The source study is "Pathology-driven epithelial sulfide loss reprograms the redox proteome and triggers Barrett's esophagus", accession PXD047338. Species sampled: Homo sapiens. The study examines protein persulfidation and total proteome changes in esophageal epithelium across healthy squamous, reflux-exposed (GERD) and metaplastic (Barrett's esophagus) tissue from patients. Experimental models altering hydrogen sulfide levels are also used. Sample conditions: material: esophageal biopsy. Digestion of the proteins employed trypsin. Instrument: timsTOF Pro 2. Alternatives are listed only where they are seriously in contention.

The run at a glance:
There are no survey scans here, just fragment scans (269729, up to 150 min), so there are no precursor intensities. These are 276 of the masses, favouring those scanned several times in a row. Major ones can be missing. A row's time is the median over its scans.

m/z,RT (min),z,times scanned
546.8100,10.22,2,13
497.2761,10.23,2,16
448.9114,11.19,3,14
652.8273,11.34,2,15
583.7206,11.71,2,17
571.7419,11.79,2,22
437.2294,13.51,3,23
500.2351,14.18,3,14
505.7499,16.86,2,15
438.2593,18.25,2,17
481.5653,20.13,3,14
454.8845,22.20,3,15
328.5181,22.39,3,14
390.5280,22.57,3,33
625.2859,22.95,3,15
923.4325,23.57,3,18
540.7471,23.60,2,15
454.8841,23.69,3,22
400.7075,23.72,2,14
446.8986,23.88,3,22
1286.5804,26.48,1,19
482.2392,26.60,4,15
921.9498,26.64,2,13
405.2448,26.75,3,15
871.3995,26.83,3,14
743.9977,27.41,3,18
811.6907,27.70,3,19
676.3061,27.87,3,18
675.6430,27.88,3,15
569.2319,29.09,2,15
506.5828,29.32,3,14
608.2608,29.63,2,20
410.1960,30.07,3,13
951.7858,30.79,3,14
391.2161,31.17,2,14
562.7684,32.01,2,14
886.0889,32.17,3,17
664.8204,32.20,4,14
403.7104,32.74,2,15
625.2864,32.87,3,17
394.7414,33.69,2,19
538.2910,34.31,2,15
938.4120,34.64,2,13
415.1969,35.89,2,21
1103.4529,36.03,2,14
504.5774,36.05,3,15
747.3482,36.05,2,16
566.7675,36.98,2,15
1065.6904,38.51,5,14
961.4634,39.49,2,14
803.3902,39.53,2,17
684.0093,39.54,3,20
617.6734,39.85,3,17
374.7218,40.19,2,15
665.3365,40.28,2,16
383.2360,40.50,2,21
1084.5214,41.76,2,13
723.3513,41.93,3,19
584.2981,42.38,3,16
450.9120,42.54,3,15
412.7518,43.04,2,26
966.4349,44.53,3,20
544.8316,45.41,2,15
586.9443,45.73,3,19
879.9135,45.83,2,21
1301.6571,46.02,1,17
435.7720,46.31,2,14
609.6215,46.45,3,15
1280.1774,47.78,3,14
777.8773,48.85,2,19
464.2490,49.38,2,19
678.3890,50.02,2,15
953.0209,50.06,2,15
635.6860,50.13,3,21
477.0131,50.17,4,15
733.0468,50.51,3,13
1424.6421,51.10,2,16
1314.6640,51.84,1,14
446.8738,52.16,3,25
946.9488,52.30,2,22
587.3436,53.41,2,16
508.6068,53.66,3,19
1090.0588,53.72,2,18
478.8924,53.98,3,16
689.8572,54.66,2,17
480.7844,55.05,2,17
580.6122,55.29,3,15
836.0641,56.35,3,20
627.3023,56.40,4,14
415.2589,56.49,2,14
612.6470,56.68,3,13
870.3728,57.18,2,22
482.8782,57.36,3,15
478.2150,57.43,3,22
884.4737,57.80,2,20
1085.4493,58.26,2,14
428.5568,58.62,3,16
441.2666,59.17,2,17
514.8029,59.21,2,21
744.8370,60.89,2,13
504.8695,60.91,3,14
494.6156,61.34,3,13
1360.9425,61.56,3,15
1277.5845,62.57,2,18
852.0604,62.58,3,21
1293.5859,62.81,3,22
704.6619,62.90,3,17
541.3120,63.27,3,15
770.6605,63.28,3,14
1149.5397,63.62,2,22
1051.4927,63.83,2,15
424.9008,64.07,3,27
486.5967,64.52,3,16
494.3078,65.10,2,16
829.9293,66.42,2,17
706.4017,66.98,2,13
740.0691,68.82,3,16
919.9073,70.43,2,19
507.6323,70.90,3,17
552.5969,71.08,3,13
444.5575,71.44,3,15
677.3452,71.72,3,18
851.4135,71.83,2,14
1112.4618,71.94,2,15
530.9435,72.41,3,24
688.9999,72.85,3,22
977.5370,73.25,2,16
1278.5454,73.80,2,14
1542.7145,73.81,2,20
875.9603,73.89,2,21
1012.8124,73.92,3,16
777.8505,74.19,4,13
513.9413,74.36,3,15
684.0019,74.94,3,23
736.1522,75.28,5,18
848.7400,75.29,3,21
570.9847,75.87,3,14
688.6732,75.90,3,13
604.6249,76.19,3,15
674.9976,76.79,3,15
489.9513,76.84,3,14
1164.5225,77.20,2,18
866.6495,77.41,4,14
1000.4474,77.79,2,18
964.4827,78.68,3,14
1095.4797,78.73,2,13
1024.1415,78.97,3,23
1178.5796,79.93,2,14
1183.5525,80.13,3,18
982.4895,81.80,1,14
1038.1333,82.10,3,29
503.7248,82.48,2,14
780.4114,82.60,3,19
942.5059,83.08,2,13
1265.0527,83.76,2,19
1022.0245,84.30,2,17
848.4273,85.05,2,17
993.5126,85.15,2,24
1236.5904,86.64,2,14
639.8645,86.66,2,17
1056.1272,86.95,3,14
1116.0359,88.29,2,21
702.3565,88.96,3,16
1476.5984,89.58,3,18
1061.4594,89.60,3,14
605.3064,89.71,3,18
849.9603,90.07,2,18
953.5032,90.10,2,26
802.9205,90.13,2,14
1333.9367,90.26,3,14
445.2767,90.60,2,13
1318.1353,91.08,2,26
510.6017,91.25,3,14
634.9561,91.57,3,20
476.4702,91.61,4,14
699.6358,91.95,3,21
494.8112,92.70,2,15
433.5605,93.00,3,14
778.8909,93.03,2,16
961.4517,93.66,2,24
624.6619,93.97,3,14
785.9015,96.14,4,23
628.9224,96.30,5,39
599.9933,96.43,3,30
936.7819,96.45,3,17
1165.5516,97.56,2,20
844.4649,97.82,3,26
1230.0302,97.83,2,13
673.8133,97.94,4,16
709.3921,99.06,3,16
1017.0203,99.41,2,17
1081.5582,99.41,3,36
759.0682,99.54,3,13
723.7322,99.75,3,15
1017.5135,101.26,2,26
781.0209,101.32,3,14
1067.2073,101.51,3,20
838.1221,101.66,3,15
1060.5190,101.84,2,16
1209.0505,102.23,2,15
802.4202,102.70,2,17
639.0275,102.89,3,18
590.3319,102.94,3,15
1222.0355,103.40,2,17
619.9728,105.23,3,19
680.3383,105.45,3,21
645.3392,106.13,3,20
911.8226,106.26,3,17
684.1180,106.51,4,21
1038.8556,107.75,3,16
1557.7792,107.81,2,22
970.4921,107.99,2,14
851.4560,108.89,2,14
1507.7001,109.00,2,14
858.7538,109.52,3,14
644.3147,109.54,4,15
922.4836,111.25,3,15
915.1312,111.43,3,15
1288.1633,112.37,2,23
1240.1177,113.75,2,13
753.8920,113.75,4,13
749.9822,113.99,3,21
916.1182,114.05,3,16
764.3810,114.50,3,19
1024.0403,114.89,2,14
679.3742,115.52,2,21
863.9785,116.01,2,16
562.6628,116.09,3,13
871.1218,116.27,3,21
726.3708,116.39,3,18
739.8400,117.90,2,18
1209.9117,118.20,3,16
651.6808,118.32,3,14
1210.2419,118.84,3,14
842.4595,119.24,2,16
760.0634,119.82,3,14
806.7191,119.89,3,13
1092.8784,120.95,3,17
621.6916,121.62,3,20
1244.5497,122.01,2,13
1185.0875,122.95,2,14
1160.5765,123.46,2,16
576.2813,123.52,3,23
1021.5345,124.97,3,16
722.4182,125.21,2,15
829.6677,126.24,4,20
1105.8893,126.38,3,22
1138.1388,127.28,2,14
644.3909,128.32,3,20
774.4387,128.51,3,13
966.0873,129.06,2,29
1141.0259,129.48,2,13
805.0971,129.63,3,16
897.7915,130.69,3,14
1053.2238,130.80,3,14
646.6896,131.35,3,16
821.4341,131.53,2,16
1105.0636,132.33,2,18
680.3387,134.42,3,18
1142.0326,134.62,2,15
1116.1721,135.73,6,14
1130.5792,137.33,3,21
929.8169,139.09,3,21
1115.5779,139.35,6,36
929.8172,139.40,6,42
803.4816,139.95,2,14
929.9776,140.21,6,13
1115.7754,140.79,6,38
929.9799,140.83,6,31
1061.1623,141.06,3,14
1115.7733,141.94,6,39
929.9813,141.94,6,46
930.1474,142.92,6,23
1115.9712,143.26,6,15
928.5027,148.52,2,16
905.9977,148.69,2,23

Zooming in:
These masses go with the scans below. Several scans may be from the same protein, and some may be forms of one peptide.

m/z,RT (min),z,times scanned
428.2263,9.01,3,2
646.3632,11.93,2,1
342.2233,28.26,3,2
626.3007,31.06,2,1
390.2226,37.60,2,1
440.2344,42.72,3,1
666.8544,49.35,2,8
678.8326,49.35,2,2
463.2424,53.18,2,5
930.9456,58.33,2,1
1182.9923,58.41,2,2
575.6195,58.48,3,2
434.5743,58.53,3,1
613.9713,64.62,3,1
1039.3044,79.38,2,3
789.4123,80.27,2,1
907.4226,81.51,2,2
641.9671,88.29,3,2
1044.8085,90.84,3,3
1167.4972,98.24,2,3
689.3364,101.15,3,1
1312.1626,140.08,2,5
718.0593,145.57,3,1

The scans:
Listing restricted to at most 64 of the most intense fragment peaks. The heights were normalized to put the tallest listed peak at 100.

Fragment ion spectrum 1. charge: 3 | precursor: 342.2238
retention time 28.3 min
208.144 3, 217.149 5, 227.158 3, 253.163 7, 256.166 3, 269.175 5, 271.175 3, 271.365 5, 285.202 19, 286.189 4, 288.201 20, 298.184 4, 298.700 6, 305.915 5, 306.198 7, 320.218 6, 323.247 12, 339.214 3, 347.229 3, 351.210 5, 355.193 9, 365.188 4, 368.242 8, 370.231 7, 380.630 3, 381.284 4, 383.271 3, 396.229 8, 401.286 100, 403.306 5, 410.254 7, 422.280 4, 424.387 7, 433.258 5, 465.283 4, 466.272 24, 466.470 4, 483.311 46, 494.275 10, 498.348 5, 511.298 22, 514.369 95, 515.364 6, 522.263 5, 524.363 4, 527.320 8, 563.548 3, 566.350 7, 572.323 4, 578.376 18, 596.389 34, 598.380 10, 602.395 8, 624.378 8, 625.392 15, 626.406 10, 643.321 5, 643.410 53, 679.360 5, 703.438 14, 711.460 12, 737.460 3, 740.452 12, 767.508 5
Proposed peptide: RKPELILR
Confidence in the match: 99%
From: Cytochrome P450 4F11 (CYP4F11, Q9HBI6) (or a close relative)
Matched peaks: 271.175: y2-NH3, 285.202: b2, 288.201: y2, 355.193: KPE internal, 383.271: y3-H2O, 401.286: y3, 494.275: b4-NH3, 511.298: b4, 514.369: y4, 566.350: PELIL internal, 624.378: b5, 625.392: y5-H2O, 643.410: y5, 737.460: b6

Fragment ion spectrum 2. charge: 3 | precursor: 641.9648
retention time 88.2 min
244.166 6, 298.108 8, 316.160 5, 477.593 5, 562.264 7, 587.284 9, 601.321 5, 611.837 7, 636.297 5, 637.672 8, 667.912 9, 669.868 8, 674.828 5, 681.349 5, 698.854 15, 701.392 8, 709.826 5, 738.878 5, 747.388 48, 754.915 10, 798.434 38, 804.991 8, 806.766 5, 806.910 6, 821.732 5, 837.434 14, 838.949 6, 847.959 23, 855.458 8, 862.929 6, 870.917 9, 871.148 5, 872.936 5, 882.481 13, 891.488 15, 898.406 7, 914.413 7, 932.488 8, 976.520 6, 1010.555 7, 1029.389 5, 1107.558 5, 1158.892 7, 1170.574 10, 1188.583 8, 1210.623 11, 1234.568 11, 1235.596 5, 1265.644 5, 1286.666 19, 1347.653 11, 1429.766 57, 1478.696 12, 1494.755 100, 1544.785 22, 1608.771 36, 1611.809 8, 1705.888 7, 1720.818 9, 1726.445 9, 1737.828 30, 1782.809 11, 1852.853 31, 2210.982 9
Proposed peptide: ADEDPIM(ox)GFHQM(ox)FLLK
Confidence in the match: 90%
From: Nuclear transport factor 2 (NUTF2, P61970)
Matched peaks: 298.108: b3-H2O, 562.264: PIM(ox)GF internal, 636.297: precursor-NH3+++, 698.854: y11++, 738.878: y12-NH3++, 747.388: y12++, 932.488: y7, 1429.766: y12-CH4SO, 1544.785: y13-CH4SO, 1608.771: y13, 1720.818: y14-NH3, 1737.828: y14, 1852.853: y15

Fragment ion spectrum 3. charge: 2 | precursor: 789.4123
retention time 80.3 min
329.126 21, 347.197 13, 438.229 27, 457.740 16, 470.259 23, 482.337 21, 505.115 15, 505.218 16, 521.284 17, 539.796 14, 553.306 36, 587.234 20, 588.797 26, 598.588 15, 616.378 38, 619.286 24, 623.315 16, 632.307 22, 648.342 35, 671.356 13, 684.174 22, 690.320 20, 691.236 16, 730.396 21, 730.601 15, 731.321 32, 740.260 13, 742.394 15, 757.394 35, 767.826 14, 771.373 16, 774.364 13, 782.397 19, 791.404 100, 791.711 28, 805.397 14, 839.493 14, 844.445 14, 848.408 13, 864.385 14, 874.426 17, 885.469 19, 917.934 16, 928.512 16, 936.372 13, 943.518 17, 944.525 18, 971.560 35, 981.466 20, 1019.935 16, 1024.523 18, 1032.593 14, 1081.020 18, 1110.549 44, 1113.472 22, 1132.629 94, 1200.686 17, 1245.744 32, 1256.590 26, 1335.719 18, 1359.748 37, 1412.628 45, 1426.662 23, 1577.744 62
Proposed peptide: M(ox)ANITSSQILDQLK
Confidence in the match: 90%
From: Ubiquitin-associated protein 2 (UBAP2, Q5T6F2)
Matched peaks: 616.378: y5, 839.493: y7-H2O, 944.525: y8, 1132.629: y10, 1359.748: y12

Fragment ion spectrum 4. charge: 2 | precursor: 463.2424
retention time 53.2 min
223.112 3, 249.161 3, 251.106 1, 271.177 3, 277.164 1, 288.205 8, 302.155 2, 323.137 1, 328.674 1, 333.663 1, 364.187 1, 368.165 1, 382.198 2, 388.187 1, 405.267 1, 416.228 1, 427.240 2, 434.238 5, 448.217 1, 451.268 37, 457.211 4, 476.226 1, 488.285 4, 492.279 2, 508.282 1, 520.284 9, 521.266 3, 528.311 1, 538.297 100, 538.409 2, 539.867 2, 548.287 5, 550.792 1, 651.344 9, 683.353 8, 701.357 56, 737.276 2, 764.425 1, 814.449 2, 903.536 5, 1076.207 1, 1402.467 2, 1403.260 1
Proposed peptide: (pyro)-QLYPFFK
Confidence in the match: 90%
From: Epithelial cell-transforming sequence 2 oncogene-like (ECT2L, Q008S8)
Matched peaks: 388.187: b3, 521.266: y4-NH3, 538.297: y4, 701.357: y5, 814.449: y6

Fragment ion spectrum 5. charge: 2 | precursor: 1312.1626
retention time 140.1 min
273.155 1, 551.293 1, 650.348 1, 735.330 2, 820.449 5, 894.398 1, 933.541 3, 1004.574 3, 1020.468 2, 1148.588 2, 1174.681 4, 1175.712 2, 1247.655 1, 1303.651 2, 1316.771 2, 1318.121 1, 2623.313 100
Proposed peptide: TNLYQDDAVTGEAAGLALGLVM(ox)LGSK
Confidence in the match: 90%
From: 26S proteasome non-ATPase regulatory subunit 1 (PSMD1, Q99460)
Matched peaks: 273.155: y3-H2O, 551.293: y5, 650.348: y6, 735.330: b6, 820.449: y8, 933.541: y9, 1004.574: y10, 1020.468: b9, 1174.681: y12, 1303.651: precursor-NH3++, 1316.771: y14, 2623.313: precursor

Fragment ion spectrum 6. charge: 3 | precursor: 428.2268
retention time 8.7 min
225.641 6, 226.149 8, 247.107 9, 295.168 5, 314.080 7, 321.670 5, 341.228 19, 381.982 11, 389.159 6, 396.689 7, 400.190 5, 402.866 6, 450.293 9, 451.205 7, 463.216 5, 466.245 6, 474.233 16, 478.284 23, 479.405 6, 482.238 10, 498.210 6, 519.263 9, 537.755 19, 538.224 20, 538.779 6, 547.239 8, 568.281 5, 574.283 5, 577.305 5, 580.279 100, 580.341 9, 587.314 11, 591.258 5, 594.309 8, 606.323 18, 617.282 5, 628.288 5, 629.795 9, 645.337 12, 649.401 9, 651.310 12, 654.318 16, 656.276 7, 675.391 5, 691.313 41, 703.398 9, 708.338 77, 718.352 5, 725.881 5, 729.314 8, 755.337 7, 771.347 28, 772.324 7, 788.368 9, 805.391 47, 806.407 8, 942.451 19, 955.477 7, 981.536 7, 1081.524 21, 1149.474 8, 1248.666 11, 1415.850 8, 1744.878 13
Proposed peptide: AIRHPQYNQR
Confidence in the match: 99%
From: Cathepsin G (CTSG, P08311)
Matched peaks: 341.228: b3, 400.190: y3-NH3, 450.293: a4, 463.216: y7-NH3++, 478.284: b4, 482.238: b8-NH3++, 580.279: y4, 606.323: y9++, 691.313: y5-NH3, 703.398: b6, 708.338: y5, 788.368: y6-NH3, 805.391: y6, 942.451: y7, 1081.524: y8-NH3

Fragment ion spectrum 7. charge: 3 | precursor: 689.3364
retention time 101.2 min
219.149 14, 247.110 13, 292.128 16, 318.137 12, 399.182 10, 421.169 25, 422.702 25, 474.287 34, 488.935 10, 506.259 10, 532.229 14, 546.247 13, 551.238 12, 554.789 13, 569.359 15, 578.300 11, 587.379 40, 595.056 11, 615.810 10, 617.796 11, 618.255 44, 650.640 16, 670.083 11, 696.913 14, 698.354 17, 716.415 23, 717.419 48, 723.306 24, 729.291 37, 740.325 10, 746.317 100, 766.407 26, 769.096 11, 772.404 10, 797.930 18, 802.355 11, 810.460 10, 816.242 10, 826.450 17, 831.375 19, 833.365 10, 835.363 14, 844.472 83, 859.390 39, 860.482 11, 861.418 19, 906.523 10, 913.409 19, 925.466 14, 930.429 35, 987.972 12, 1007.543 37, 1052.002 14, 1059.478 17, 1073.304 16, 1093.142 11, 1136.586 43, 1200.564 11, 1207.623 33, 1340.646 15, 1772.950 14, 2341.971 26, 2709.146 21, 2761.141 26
Proposed peptide: DVM(ox)QQQLAEYQELLDVK
Confidence in the match: 99%
From: Lamin-B2 (LMNB2, Q03252)
Matched peaks: 247.110: VM(ox) internal, 292.128: YQ internal, 421.169: EYQ internal, 474.287: y4, 569.359: y5-H2O, 587.379: y5, 618.255: b5, 716.415: y6, 729.291: b6-NH3, 746.317: b6, 844.472: y7, 859.390: b7, 913.409: b8-NH3, 930.429: b8, 1007.543: y8, 1059.478: b9, 1136.586: y9, 1207.623: y10

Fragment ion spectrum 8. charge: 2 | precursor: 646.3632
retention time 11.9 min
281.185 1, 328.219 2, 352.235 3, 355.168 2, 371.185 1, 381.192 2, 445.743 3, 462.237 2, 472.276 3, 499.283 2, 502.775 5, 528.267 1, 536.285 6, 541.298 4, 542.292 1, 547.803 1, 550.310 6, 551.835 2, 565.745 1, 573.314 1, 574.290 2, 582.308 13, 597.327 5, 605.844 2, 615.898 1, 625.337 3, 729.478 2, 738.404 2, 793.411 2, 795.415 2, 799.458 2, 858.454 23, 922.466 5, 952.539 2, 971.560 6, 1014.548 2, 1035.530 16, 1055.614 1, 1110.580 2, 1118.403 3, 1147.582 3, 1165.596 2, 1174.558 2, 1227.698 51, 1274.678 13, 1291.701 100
Proposed peptide: KQLEKETLM(ox)R
Confidence in the match: 90%
From: Lamin-B2 (LMNB2, Q03252)
Matched peaks: 352.235: b3-H2O, 499.283: b4, 536.285: y4, 550.310: y9-CH4SO++, 573.314: y9-H2O++, 582.308: y9++, 738.404: b6-H2O, 793.411: y6, 922.466: y7, 952.539: b8-H2O, 1035.530: y8, 1291.701: precursor

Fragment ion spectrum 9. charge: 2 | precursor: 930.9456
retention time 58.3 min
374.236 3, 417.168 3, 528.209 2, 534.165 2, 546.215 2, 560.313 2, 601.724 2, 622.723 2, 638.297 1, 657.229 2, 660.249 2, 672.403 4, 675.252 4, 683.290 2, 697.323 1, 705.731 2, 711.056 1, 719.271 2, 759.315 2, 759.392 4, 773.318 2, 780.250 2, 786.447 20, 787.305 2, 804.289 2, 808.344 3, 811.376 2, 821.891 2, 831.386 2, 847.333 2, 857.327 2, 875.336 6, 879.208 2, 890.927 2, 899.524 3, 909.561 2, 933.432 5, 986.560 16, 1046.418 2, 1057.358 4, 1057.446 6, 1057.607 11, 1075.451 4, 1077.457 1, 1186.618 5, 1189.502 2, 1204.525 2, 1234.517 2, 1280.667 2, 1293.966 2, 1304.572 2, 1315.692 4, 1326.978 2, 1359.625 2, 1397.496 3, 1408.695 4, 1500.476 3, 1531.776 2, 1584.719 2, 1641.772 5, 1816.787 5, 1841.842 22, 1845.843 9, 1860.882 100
Proposed peptide: SGGQSEEEASINLNAINK
Confidence in the match: 99%
From: Fructose-bisphosphate aldolase A (ALDOA, P04075)
Matched peaks: 374.236: y3, 417.168: b5, 528.209: b6-H2O, 546.215: b6, 672.403: y6, 675.252: b7, 786.447: y7, 804.289: b8, 821.891: y15-NH3++, 857.327: b9-H2O, 875.336: b9, 899.524: y8, 986.560: y9, 1057.446: b11-H2O, 1057.607: y10, 1075.451: b11, 1189.502: b12, 1315.692: y12, 1531.776: y14, 1860.882: precursor

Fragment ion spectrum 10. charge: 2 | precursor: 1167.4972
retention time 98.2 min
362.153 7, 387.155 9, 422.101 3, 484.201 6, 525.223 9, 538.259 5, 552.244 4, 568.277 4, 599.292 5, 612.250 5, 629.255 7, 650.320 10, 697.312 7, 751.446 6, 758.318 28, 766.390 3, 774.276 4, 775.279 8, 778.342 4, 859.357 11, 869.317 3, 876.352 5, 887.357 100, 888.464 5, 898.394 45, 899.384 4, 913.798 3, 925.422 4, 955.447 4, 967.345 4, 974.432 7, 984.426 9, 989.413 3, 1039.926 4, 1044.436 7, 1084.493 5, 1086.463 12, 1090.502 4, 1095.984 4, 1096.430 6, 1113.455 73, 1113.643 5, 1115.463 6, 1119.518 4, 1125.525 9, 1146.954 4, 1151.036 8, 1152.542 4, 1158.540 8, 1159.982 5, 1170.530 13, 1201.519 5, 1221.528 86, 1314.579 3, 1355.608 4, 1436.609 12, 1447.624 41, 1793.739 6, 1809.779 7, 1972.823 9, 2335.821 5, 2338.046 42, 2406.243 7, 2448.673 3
Proposed peptide: IEEEEQEPEPPEPFEYIDD
Confidence in the match: 90%
From: 26S proteasome non-ATPase regulatory subunit 1 (PSMD1, Q99460)
Matched peaks: 362.153: y3, 484.201: EQEP internal, 525.223: y4, 568.277: PPEPF internal, 612.250: b5-H2O, 650.320: PFEYI internal, 758.318: b6, 887.357: b7, 898.394: y7, 984.426: b8, 1096.430: b9-NH3, 1113.455: b9, 1221.528: y10, 1436.609: b12, 1447.624: y12, 1809.779: b15, 1972.823: b16

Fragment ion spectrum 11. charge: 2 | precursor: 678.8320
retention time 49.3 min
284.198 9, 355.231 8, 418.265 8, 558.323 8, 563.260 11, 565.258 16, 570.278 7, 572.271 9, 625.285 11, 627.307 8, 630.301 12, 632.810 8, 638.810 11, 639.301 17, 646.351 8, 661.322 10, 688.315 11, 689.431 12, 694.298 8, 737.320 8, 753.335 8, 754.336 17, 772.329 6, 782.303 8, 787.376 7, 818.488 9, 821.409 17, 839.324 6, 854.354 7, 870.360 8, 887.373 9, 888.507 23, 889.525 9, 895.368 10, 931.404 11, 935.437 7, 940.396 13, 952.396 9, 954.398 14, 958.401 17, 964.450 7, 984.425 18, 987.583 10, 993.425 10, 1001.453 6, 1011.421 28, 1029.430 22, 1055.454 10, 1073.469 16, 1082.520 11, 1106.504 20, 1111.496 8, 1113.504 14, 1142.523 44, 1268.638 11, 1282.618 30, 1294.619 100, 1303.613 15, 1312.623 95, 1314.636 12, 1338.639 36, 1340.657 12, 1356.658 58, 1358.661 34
Proposed peptide: GILAADESTGSIAK, carrying an aluminium ion in place of three protons (+23.958 Da) at an undetermined site
Confidence in the match: 40%
From: Fructose-bisphosphate aldolase A (ALDOA, P04075), if the peptide is right
Matched peaks: 284.198: b3, 355.231: b4, 418.265: y4, 558.323: y6-H2O, 565.258: b6, 646.351: y7-NH3, 694.298: b7, 931.404: y9, 984.425: y10-H2O, 1055.454: y11-H2O, 1073.469: y11, 1282.618: y13-NH3, 1356.658: precursor

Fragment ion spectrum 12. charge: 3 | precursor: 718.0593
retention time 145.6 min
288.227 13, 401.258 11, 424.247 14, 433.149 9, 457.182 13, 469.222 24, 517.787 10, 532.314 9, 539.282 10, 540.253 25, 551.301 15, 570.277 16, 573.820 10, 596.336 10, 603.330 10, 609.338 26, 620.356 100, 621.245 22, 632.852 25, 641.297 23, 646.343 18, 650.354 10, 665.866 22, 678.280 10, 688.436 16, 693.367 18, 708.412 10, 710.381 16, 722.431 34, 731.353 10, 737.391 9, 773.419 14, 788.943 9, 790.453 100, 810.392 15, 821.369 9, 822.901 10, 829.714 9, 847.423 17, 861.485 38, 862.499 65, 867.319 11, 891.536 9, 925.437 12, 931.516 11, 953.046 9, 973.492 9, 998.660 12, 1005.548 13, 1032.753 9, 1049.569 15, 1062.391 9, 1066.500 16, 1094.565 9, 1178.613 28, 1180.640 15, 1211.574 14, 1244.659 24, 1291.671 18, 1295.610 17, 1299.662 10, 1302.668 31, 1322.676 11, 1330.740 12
Proposed peptide: GKFIYITPEELAAVANFIR
Confidence in the match: 90%
From: DDRGK domain-containing protein 1 (DDRGK1, Q96HY6)
Matched peaks: 603.330: y5-NH3, 609.338: b5, 620.356: y5, 646.343: b11++, 722.431: b6, 773.419: y7-NH3, 790.453: y7, 861.485: y8, 1049.569: b9, 1178.613: b10, 1291.671: b11

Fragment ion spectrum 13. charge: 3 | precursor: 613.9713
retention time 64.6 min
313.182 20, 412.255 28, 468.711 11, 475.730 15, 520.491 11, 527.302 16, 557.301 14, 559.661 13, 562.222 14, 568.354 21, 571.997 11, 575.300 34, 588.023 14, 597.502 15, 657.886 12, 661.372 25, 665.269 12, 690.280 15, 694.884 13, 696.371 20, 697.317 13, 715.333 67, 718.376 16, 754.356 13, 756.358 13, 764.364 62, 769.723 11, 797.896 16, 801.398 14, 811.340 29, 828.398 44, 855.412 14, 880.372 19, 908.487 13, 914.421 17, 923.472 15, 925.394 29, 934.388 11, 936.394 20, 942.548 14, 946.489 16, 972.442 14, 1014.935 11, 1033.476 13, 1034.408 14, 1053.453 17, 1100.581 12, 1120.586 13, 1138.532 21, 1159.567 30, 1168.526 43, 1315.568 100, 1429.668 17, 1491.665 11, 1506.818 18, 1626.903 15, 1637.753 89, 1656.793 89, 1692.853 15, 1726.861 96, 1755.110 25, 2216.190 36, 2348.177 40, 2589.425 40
Proposed peptide: LAQVIFDKNDSDFEAK
Confidence in the match: 99%
From: Ubiquitin-associated protein 2 (UBAP2, Q5T6F2)
Matched peaks: 313.182: b3, 412.255: b4, 764.364: y13++, 811.340: y7, 828.398: y14++, 855.412: y15-NH3++, 925.394: y8, 1168.526: y10, 1315.568: y11, 1637.753: y14-H2O, 1726.861: y15

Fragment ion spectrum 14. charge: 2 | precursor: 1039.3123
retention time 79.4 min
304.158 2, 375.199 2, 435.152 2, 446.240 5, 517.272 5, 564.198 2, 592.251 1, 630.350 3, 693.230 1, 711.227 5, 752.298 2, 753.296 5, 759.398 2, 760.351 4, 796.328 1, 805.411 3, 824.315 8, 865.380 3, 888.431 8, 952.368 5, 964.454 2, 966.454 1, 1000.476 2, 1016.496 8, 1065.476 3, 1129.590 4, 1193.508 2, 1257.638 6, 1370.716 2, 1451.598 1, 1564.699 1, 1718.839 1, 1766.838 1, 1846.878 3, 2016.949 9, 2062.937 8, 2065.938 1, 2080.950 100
Proposed peptide: no peptide assigned

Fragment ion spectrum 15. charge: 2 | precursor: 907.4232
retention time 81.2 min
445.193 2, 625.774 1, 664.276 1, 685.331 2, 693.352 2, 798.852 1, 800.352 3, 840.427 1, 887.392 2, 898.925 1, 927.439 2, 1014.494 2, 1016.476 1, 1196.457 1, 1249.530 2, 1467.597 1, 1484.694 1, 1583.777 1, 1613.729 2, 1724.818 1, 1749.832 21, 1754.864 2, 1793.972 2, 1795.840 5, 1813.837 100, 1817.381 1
Proposed peptide: SIEDFAHSSFQM(ox)ALSK
Confidence in the match: 90%
From: Isocitrate dehydrogenase [NADP] cytoplasmic (IDH1, O75874)
Matched peaks: 445.193: b4, 685.331: y12++, 693.352: y6, 798.852: y14-NH3++, 800.352: b7, 840.427: y7, 887.392: b8, 898.925: precursor-NH3++, 1014.494: y9, 1249.530: b11, 1467.597: b13, 1484.694: y13, 1613.729: y14, 1813.837: precursor

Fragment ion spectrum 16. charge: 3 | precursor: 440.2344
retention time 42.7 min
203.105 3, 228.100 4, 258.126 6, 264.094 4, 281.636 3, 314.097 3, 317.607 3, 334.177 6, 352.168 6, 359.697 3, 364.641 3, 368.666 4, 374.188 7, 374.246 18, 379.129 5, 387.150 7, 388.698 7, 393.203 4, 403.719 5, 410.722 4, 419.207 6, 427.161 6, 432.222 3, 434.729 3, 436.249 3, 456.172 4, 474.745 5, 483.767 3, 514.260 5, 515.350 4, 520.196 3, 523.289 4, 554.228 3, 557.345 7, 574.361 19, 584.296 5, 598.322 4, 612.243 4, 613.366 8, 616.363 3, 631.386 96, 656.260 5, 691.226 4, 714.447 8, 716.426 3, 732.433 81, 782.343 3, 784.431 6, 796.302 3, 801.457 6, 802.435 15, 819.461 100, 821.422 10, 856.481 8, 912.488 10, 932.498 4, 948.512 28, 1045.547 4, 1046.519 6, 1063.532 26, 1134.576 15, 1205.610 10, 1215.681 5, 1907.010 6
Proposed peptide: LAADESTGSIAKR
Confidence in the match: 99%
From: Fructose-bisphosphate aldolase A (ALDOA, P04075)
Matched peaks: 374.246: y3, 387.150: AADE internal, 557.345: y5-NH3, 574.361: y5, 613.366: y6-H2O, 631.386: y6, 732.433: y7, 801.457: y8-H2O, 802.435: y8-NH3, 819.461: y8, 948.512: y9, 1045.547: y10-H2O, 1046.519: y10-NH3, 1063.532: y10, 1134.576: y11, 1205.610: y12

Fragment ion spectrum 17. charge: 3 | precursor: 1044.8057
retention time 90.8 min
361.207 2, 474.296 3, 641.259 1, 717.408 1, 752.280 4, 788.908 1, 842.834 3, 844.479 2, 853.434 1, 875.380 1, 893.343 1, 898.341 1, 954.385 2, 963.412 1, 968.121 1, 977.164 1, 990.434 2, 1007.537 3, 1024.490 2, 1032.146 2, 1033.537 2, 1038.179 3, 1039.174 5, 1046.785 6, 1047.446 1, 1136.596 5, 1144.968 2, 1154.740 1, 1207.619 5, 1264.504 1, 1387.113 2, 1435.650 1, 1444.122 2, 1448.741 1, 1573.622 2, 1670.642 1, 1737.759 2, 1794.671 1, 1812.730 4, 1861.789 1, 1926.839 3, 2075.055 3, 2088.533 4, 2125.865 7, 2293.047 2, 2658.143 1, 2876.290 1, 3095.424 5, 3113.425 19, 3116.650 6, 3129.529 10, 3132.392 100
Proposed peptide: EQEM(diox)TEMRDVM(ox)QQQLAEYQELLDVK
Confidence in the match: 20%
Next best: EQEMTEM(diox)RDVM(ox)QQQLAEYQELLDVK (confidence 15%)
From: Lamin-B2 (LMNB2, Q03252), if the peptide is right
Matched peaks (top candidate): 361.207: y3, 474.296: y4, 641.259: b10++, 788.908: y13++, 842.834: b13++, 844.479: y7, 898.341: b14-NH3++, 954.385: b15-H2O++, 963.412: b15++, 1007.537: y8, 1024.490: y17-H2O++, 1136.596: y9, 1144.968: b18++, 1207.619: y10, 1264.504: b10-NH3, 1444.122: b23++, 1448.741: y12, 1812.730: b14, 2125.865: b17

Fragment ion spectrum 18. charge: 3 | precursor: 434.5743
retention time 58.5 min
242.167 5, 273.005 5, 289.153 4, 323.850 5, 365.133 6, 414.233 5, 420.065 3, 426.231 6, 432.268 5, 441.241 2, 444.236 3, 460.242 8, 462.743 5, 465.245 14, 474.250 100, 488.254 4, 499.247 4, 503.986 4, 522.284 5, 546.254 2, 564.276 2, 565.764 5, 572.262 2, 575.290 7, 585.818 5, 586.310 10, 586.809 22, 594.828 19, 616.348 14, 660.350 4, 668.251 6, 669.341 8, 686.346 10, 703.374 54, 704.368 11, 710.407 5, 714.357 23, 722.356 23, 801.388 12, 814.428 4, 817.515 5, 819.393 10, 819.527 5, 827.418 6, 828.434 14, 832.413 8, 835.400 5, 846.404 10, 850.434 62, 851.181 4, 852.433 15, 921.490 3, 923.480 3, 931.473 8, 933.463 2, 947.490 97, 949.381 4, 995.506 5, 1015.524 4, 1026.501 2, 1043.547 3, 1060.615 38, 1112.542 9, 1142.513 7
Proposed peptide: LQIPFSRPESK
Confidence in the match: 99%
From: Guanine nucleotide-binding protein subunit alpha-15 (GNA15, P30679)
Matched peaks: 460.242: y4, 465.245: y8-H2O++, 474.250: y8++, 522.284: y9-NH3++, 585.818: y10-H2O++, 586.310: y10-NH3++, 594.828: y10++, 616.348: y5, 686.346: y6-NH3, 703.374: y6, 714.357: PFSRPE internal, 850.434: y7, 947.490: y8, 1043.547: y9-NH3

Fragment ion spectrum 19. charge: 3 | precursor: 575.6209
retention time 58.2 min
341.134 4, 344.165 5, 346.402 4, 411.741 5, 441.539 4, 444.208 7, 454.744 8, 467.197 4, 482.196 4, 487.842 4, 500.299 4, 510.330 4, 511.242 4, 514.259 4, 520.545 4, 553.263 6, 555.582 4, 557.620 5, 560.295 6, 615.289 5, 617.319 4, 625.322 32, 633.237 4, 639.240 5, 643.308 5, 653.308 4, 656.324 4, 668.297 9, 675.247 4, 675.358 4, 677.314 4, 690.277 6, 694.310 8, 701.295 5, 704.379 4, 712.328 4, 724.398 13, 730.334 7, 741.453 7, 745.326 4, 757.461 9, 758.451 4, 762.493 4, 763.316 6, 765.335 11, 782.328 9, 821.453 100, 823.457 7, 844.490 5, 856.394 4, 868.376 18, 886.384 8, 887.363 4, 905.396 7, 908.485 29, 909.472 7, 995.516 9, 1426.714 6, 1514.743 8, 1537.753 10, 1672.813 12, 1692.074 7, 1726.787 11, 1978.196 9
Proposed peptide: EGKDVNSSSPVM(ox)LAFK
Confidence in the match: 90%
From: Translin-associated protein X (TSNAX, Q99598)
Matched peaks: 454.744: y8++, 511.242: b5-H2O, 625.322: y5, 643.308: b6, 712.328: b7-H2O, 724.398: y6, 730.334: b7, 821.453: y7, 844.490: y8-CH4SO, 886.384: b9-H2O, 887.363: b9-NH3, 908.485: y8, 995.516: y9, 1514.743: b15-CH4SO

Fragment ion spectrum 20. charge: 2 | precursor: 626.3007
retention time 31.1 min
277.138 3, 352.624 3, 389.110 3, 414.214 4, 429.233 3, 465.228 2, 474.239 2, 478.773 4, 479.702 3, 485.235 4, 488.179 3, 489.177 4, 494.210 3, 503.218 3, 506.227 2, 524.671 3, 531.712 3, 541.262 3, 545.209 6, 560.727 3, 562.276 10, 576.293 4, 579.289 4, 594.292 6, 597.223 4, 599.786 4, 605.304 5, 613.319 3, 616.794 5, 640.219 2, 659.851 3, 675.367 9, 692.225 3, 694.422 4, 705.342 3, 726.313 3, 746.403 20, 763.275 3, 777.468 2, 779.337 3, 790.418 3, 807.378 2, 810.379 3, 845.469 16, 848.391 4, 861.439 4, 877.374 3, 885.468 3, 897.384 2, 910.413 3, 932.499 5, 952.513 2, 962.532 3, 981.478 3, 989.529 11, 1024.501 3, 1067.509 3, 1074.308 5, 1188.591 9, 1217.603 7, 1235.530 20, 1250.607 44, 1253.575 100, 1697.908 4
Proposed peptide: DM(ox)GSVALDAGTAK
Confidence in the match: 99%
From: GPN-loop GTPase 1 (GPN1, Q9HCN4)
Matched peaks: 389.110: b4-H2O, 488.179: b5-H2O, 562.276: y6, 675.367: y7, 746.403: y8, 845.469: y9, 932.499: y10, 989.529: y11

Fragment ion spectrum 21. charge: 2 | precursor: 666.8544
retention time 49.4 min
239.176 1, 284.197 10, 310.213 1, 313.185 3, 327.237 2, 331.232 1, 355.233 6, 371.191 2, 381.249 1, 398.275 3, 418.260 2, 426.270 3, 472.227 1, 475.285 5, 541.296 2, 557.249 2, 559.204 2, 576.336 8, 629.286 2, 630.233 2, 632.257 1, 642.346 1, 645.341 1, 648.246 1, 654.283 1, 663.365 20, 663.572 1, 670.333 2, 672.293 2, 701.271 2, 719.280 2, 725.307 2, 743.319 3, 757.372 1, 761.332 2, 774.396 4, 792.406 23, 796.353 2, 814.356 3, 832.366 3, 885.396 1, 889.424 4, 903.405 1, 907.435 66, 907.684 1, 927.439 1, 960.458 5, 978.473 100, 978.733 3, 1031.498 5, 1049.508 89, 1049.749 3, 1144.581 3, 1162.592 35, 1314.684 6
Proposed peptide: GILAADESTGSIAK
Confidence in the match: 99%
From: Fructose-bisphosphate aldolase A (ALDOA, P04075)
Matched peaks: 284.197: b3, 327.237: a4, 331.232: y3, 355.233: b4, 371.191: LAAD internal, 398.275: a5, 418.260: y4, 426.270: b5, 475.285: y5, 541.296: b6, 576.336: y6, 642.346: a7, 663.365: y7, 670.333: b7, 757.372: b8, 774.396: y8-H2O, 792.406: y8, 889.424: y9-H2O, 907.435: y9, 960.458: y10-H2O, 978.473: y10, 1031.498: y11-H2O, 1049.508: y11, 1144.581: y12-H2O, 1162.592: y12

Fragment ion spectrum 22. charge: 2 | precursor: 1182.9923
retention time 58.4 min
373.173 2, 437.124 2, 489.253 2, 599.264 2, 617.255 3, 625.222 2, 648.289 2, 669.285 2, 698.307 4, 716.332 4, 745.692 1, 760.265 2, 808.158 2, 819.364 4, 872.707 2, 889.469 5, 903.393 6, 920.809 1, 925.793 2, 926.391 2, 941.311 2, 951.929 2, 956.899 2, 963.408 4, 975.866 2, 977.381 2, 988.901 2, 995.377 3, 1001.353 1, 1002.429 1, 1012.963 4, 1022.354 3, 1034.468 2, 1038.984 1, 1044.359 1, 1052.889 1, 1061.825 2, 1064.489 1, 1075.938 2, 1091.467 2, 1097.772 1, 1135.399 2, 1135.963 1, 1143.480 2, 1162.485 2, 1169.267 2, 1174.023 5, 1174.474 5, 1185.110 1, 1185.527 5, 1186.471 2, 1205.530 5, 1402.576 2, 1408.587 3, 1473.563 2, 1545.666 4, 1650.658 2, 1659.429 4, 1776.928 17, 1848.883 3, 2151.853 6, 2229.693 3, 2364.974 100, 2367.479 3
Proposed peptide: DVWDTVGEEEGGGAGSGGGSEEGAR
Confidence in the match: 90%
From: Kinesin-like protein KIF1C (KIF1C, O43896)
Matched peaks: 617.255: b5, 648.289: y6, 698.307: b6-H2O, 716.332: b6, 819.364: y9, 963.408: y11, 1034.468: y12, 1075.938: y23++, 1091.467: y13, 1174.474: precursor-NH3++, 1205.530: y15, 1402.576: b14, 2364.974: precursor

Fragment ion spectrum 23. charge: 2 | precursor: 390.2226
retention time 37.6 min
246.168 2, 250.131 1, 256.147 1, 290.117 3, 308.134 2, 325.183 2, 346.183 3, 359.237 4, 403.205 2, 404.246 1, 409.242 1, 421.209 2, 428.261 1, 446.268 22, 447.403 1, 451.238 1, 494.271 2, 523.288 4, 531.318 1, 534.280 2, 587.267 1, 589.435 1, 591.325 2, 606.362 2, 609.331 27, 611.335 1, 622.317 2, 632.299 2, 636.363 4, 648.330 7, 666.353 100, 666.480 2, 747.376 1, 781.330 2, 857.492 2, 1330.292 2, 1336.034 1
Proposed peptide: LGYSLAR
Confidence in the match: 98%
From: Tumor protein p63-regulated gene 1 protein (TPRG1, Q6ZUI0)
Matched peaks: 359.237: y3, 421.209: b4, 428.261: y4-H2O, 446.268: y4, 591.325: y5-H2O, 609.331: y5, 666.353: y6

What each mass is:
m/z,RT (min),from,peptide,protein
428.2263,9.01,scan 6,AIRHPQYNQR,CTSG
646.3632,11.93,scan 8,KQLEKETLM(ox)R,LMNB2
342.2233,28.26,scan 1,RKPELILR,CYP4F11 (or a close relative)
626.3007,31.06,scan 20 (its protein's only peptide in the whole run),DM(ox)GSVALDAGTAK,GPN1 (rests on one peptide)
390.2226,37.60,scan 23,LGYSLAR,TPRG1
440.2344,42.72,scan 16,LAADESTGSIAKR,ALDOA
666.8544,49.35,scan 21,GILAADESTGSIAK,ALDOA
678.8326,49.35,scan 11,"GILAADESTGSIAK plus an aluminium ion in place of three protons (+23.958 Da), site not determined (only a guess)","ALDOA, if the peptide is right"
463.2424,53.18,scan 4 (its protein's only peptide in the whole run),(pyro)-QLYPFFK,ECT2L (rests on one peptide)
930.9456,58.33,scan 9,SGGQSEEEASINLNAINK,ALDOA
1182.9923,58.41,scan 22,DVWDTVGEEEGGGAGSGGGSEEGAR,KIF1C
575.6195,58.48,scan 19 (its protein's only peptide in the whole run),EGKDVNSSSPVM(ox)LAFK,TSNAX (rests on one peptide)
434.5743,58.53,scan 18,LQIPFSRPESK,GNA15
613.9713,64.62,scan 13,LAQVIFDKNDSDFEAK,UBAP2
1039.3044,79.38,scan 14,unassigned,-
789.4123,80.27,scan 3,M(ox)ANITSSQILDQLK,UBAP2
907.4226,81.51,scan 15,SIEDFAHSSFQM(ox)ALSK,IDH1
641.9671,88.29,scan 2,ADEDPIM(ox)GFHQM(ox)FLLK,NUTF2
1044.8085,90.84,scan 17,EQEM(diox)TEMRDVM(ox)QQQLAEYQELLDVK (only a guess),"LMNB2, if the peptide is right"
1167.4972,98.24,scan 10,IEEEEQEPEPPEPFEYIDD,PSMD1
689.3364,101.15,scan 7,DVM(ox)QQQLAEYQELLDVK,LMNB2
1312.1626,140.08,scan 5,TNLYQDDAVTGEAAGLALGLVM(ox)LGSK,PSMD1
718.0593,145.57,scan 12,GKFIYITPEELAAVANFIR,DDRGK1

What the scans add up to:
- Scans 3 and 13: 2 peptides of Ubiquitin-associated protein 2 (UBAP2, Q5T6F2). These scans cover residues 41-56 and 368-381 of its 1119 residues.
- Scans 5 and 10: 2 peptides of 26S proteasome non-ATPase regulatory subunit 1 (PSMD1, Q99460). These scans cover residues 499-524 and 935-953 of its 953 residues.
- Scans 7 and 8: 2 peptides of Lamin-B2 (LMNB2, Q03252). These scans cover residues 196-205 and 365-381 of its 620 residues. Scan 17 may belong here too.
- Scans 9, 16 and 21: 3 peptides of Fructose-bisphosphate aldolase A (ALDOA, P04075). These scans cover residues 29-43 and 272-289 of its 364 residues. Scan 11 may belong here too.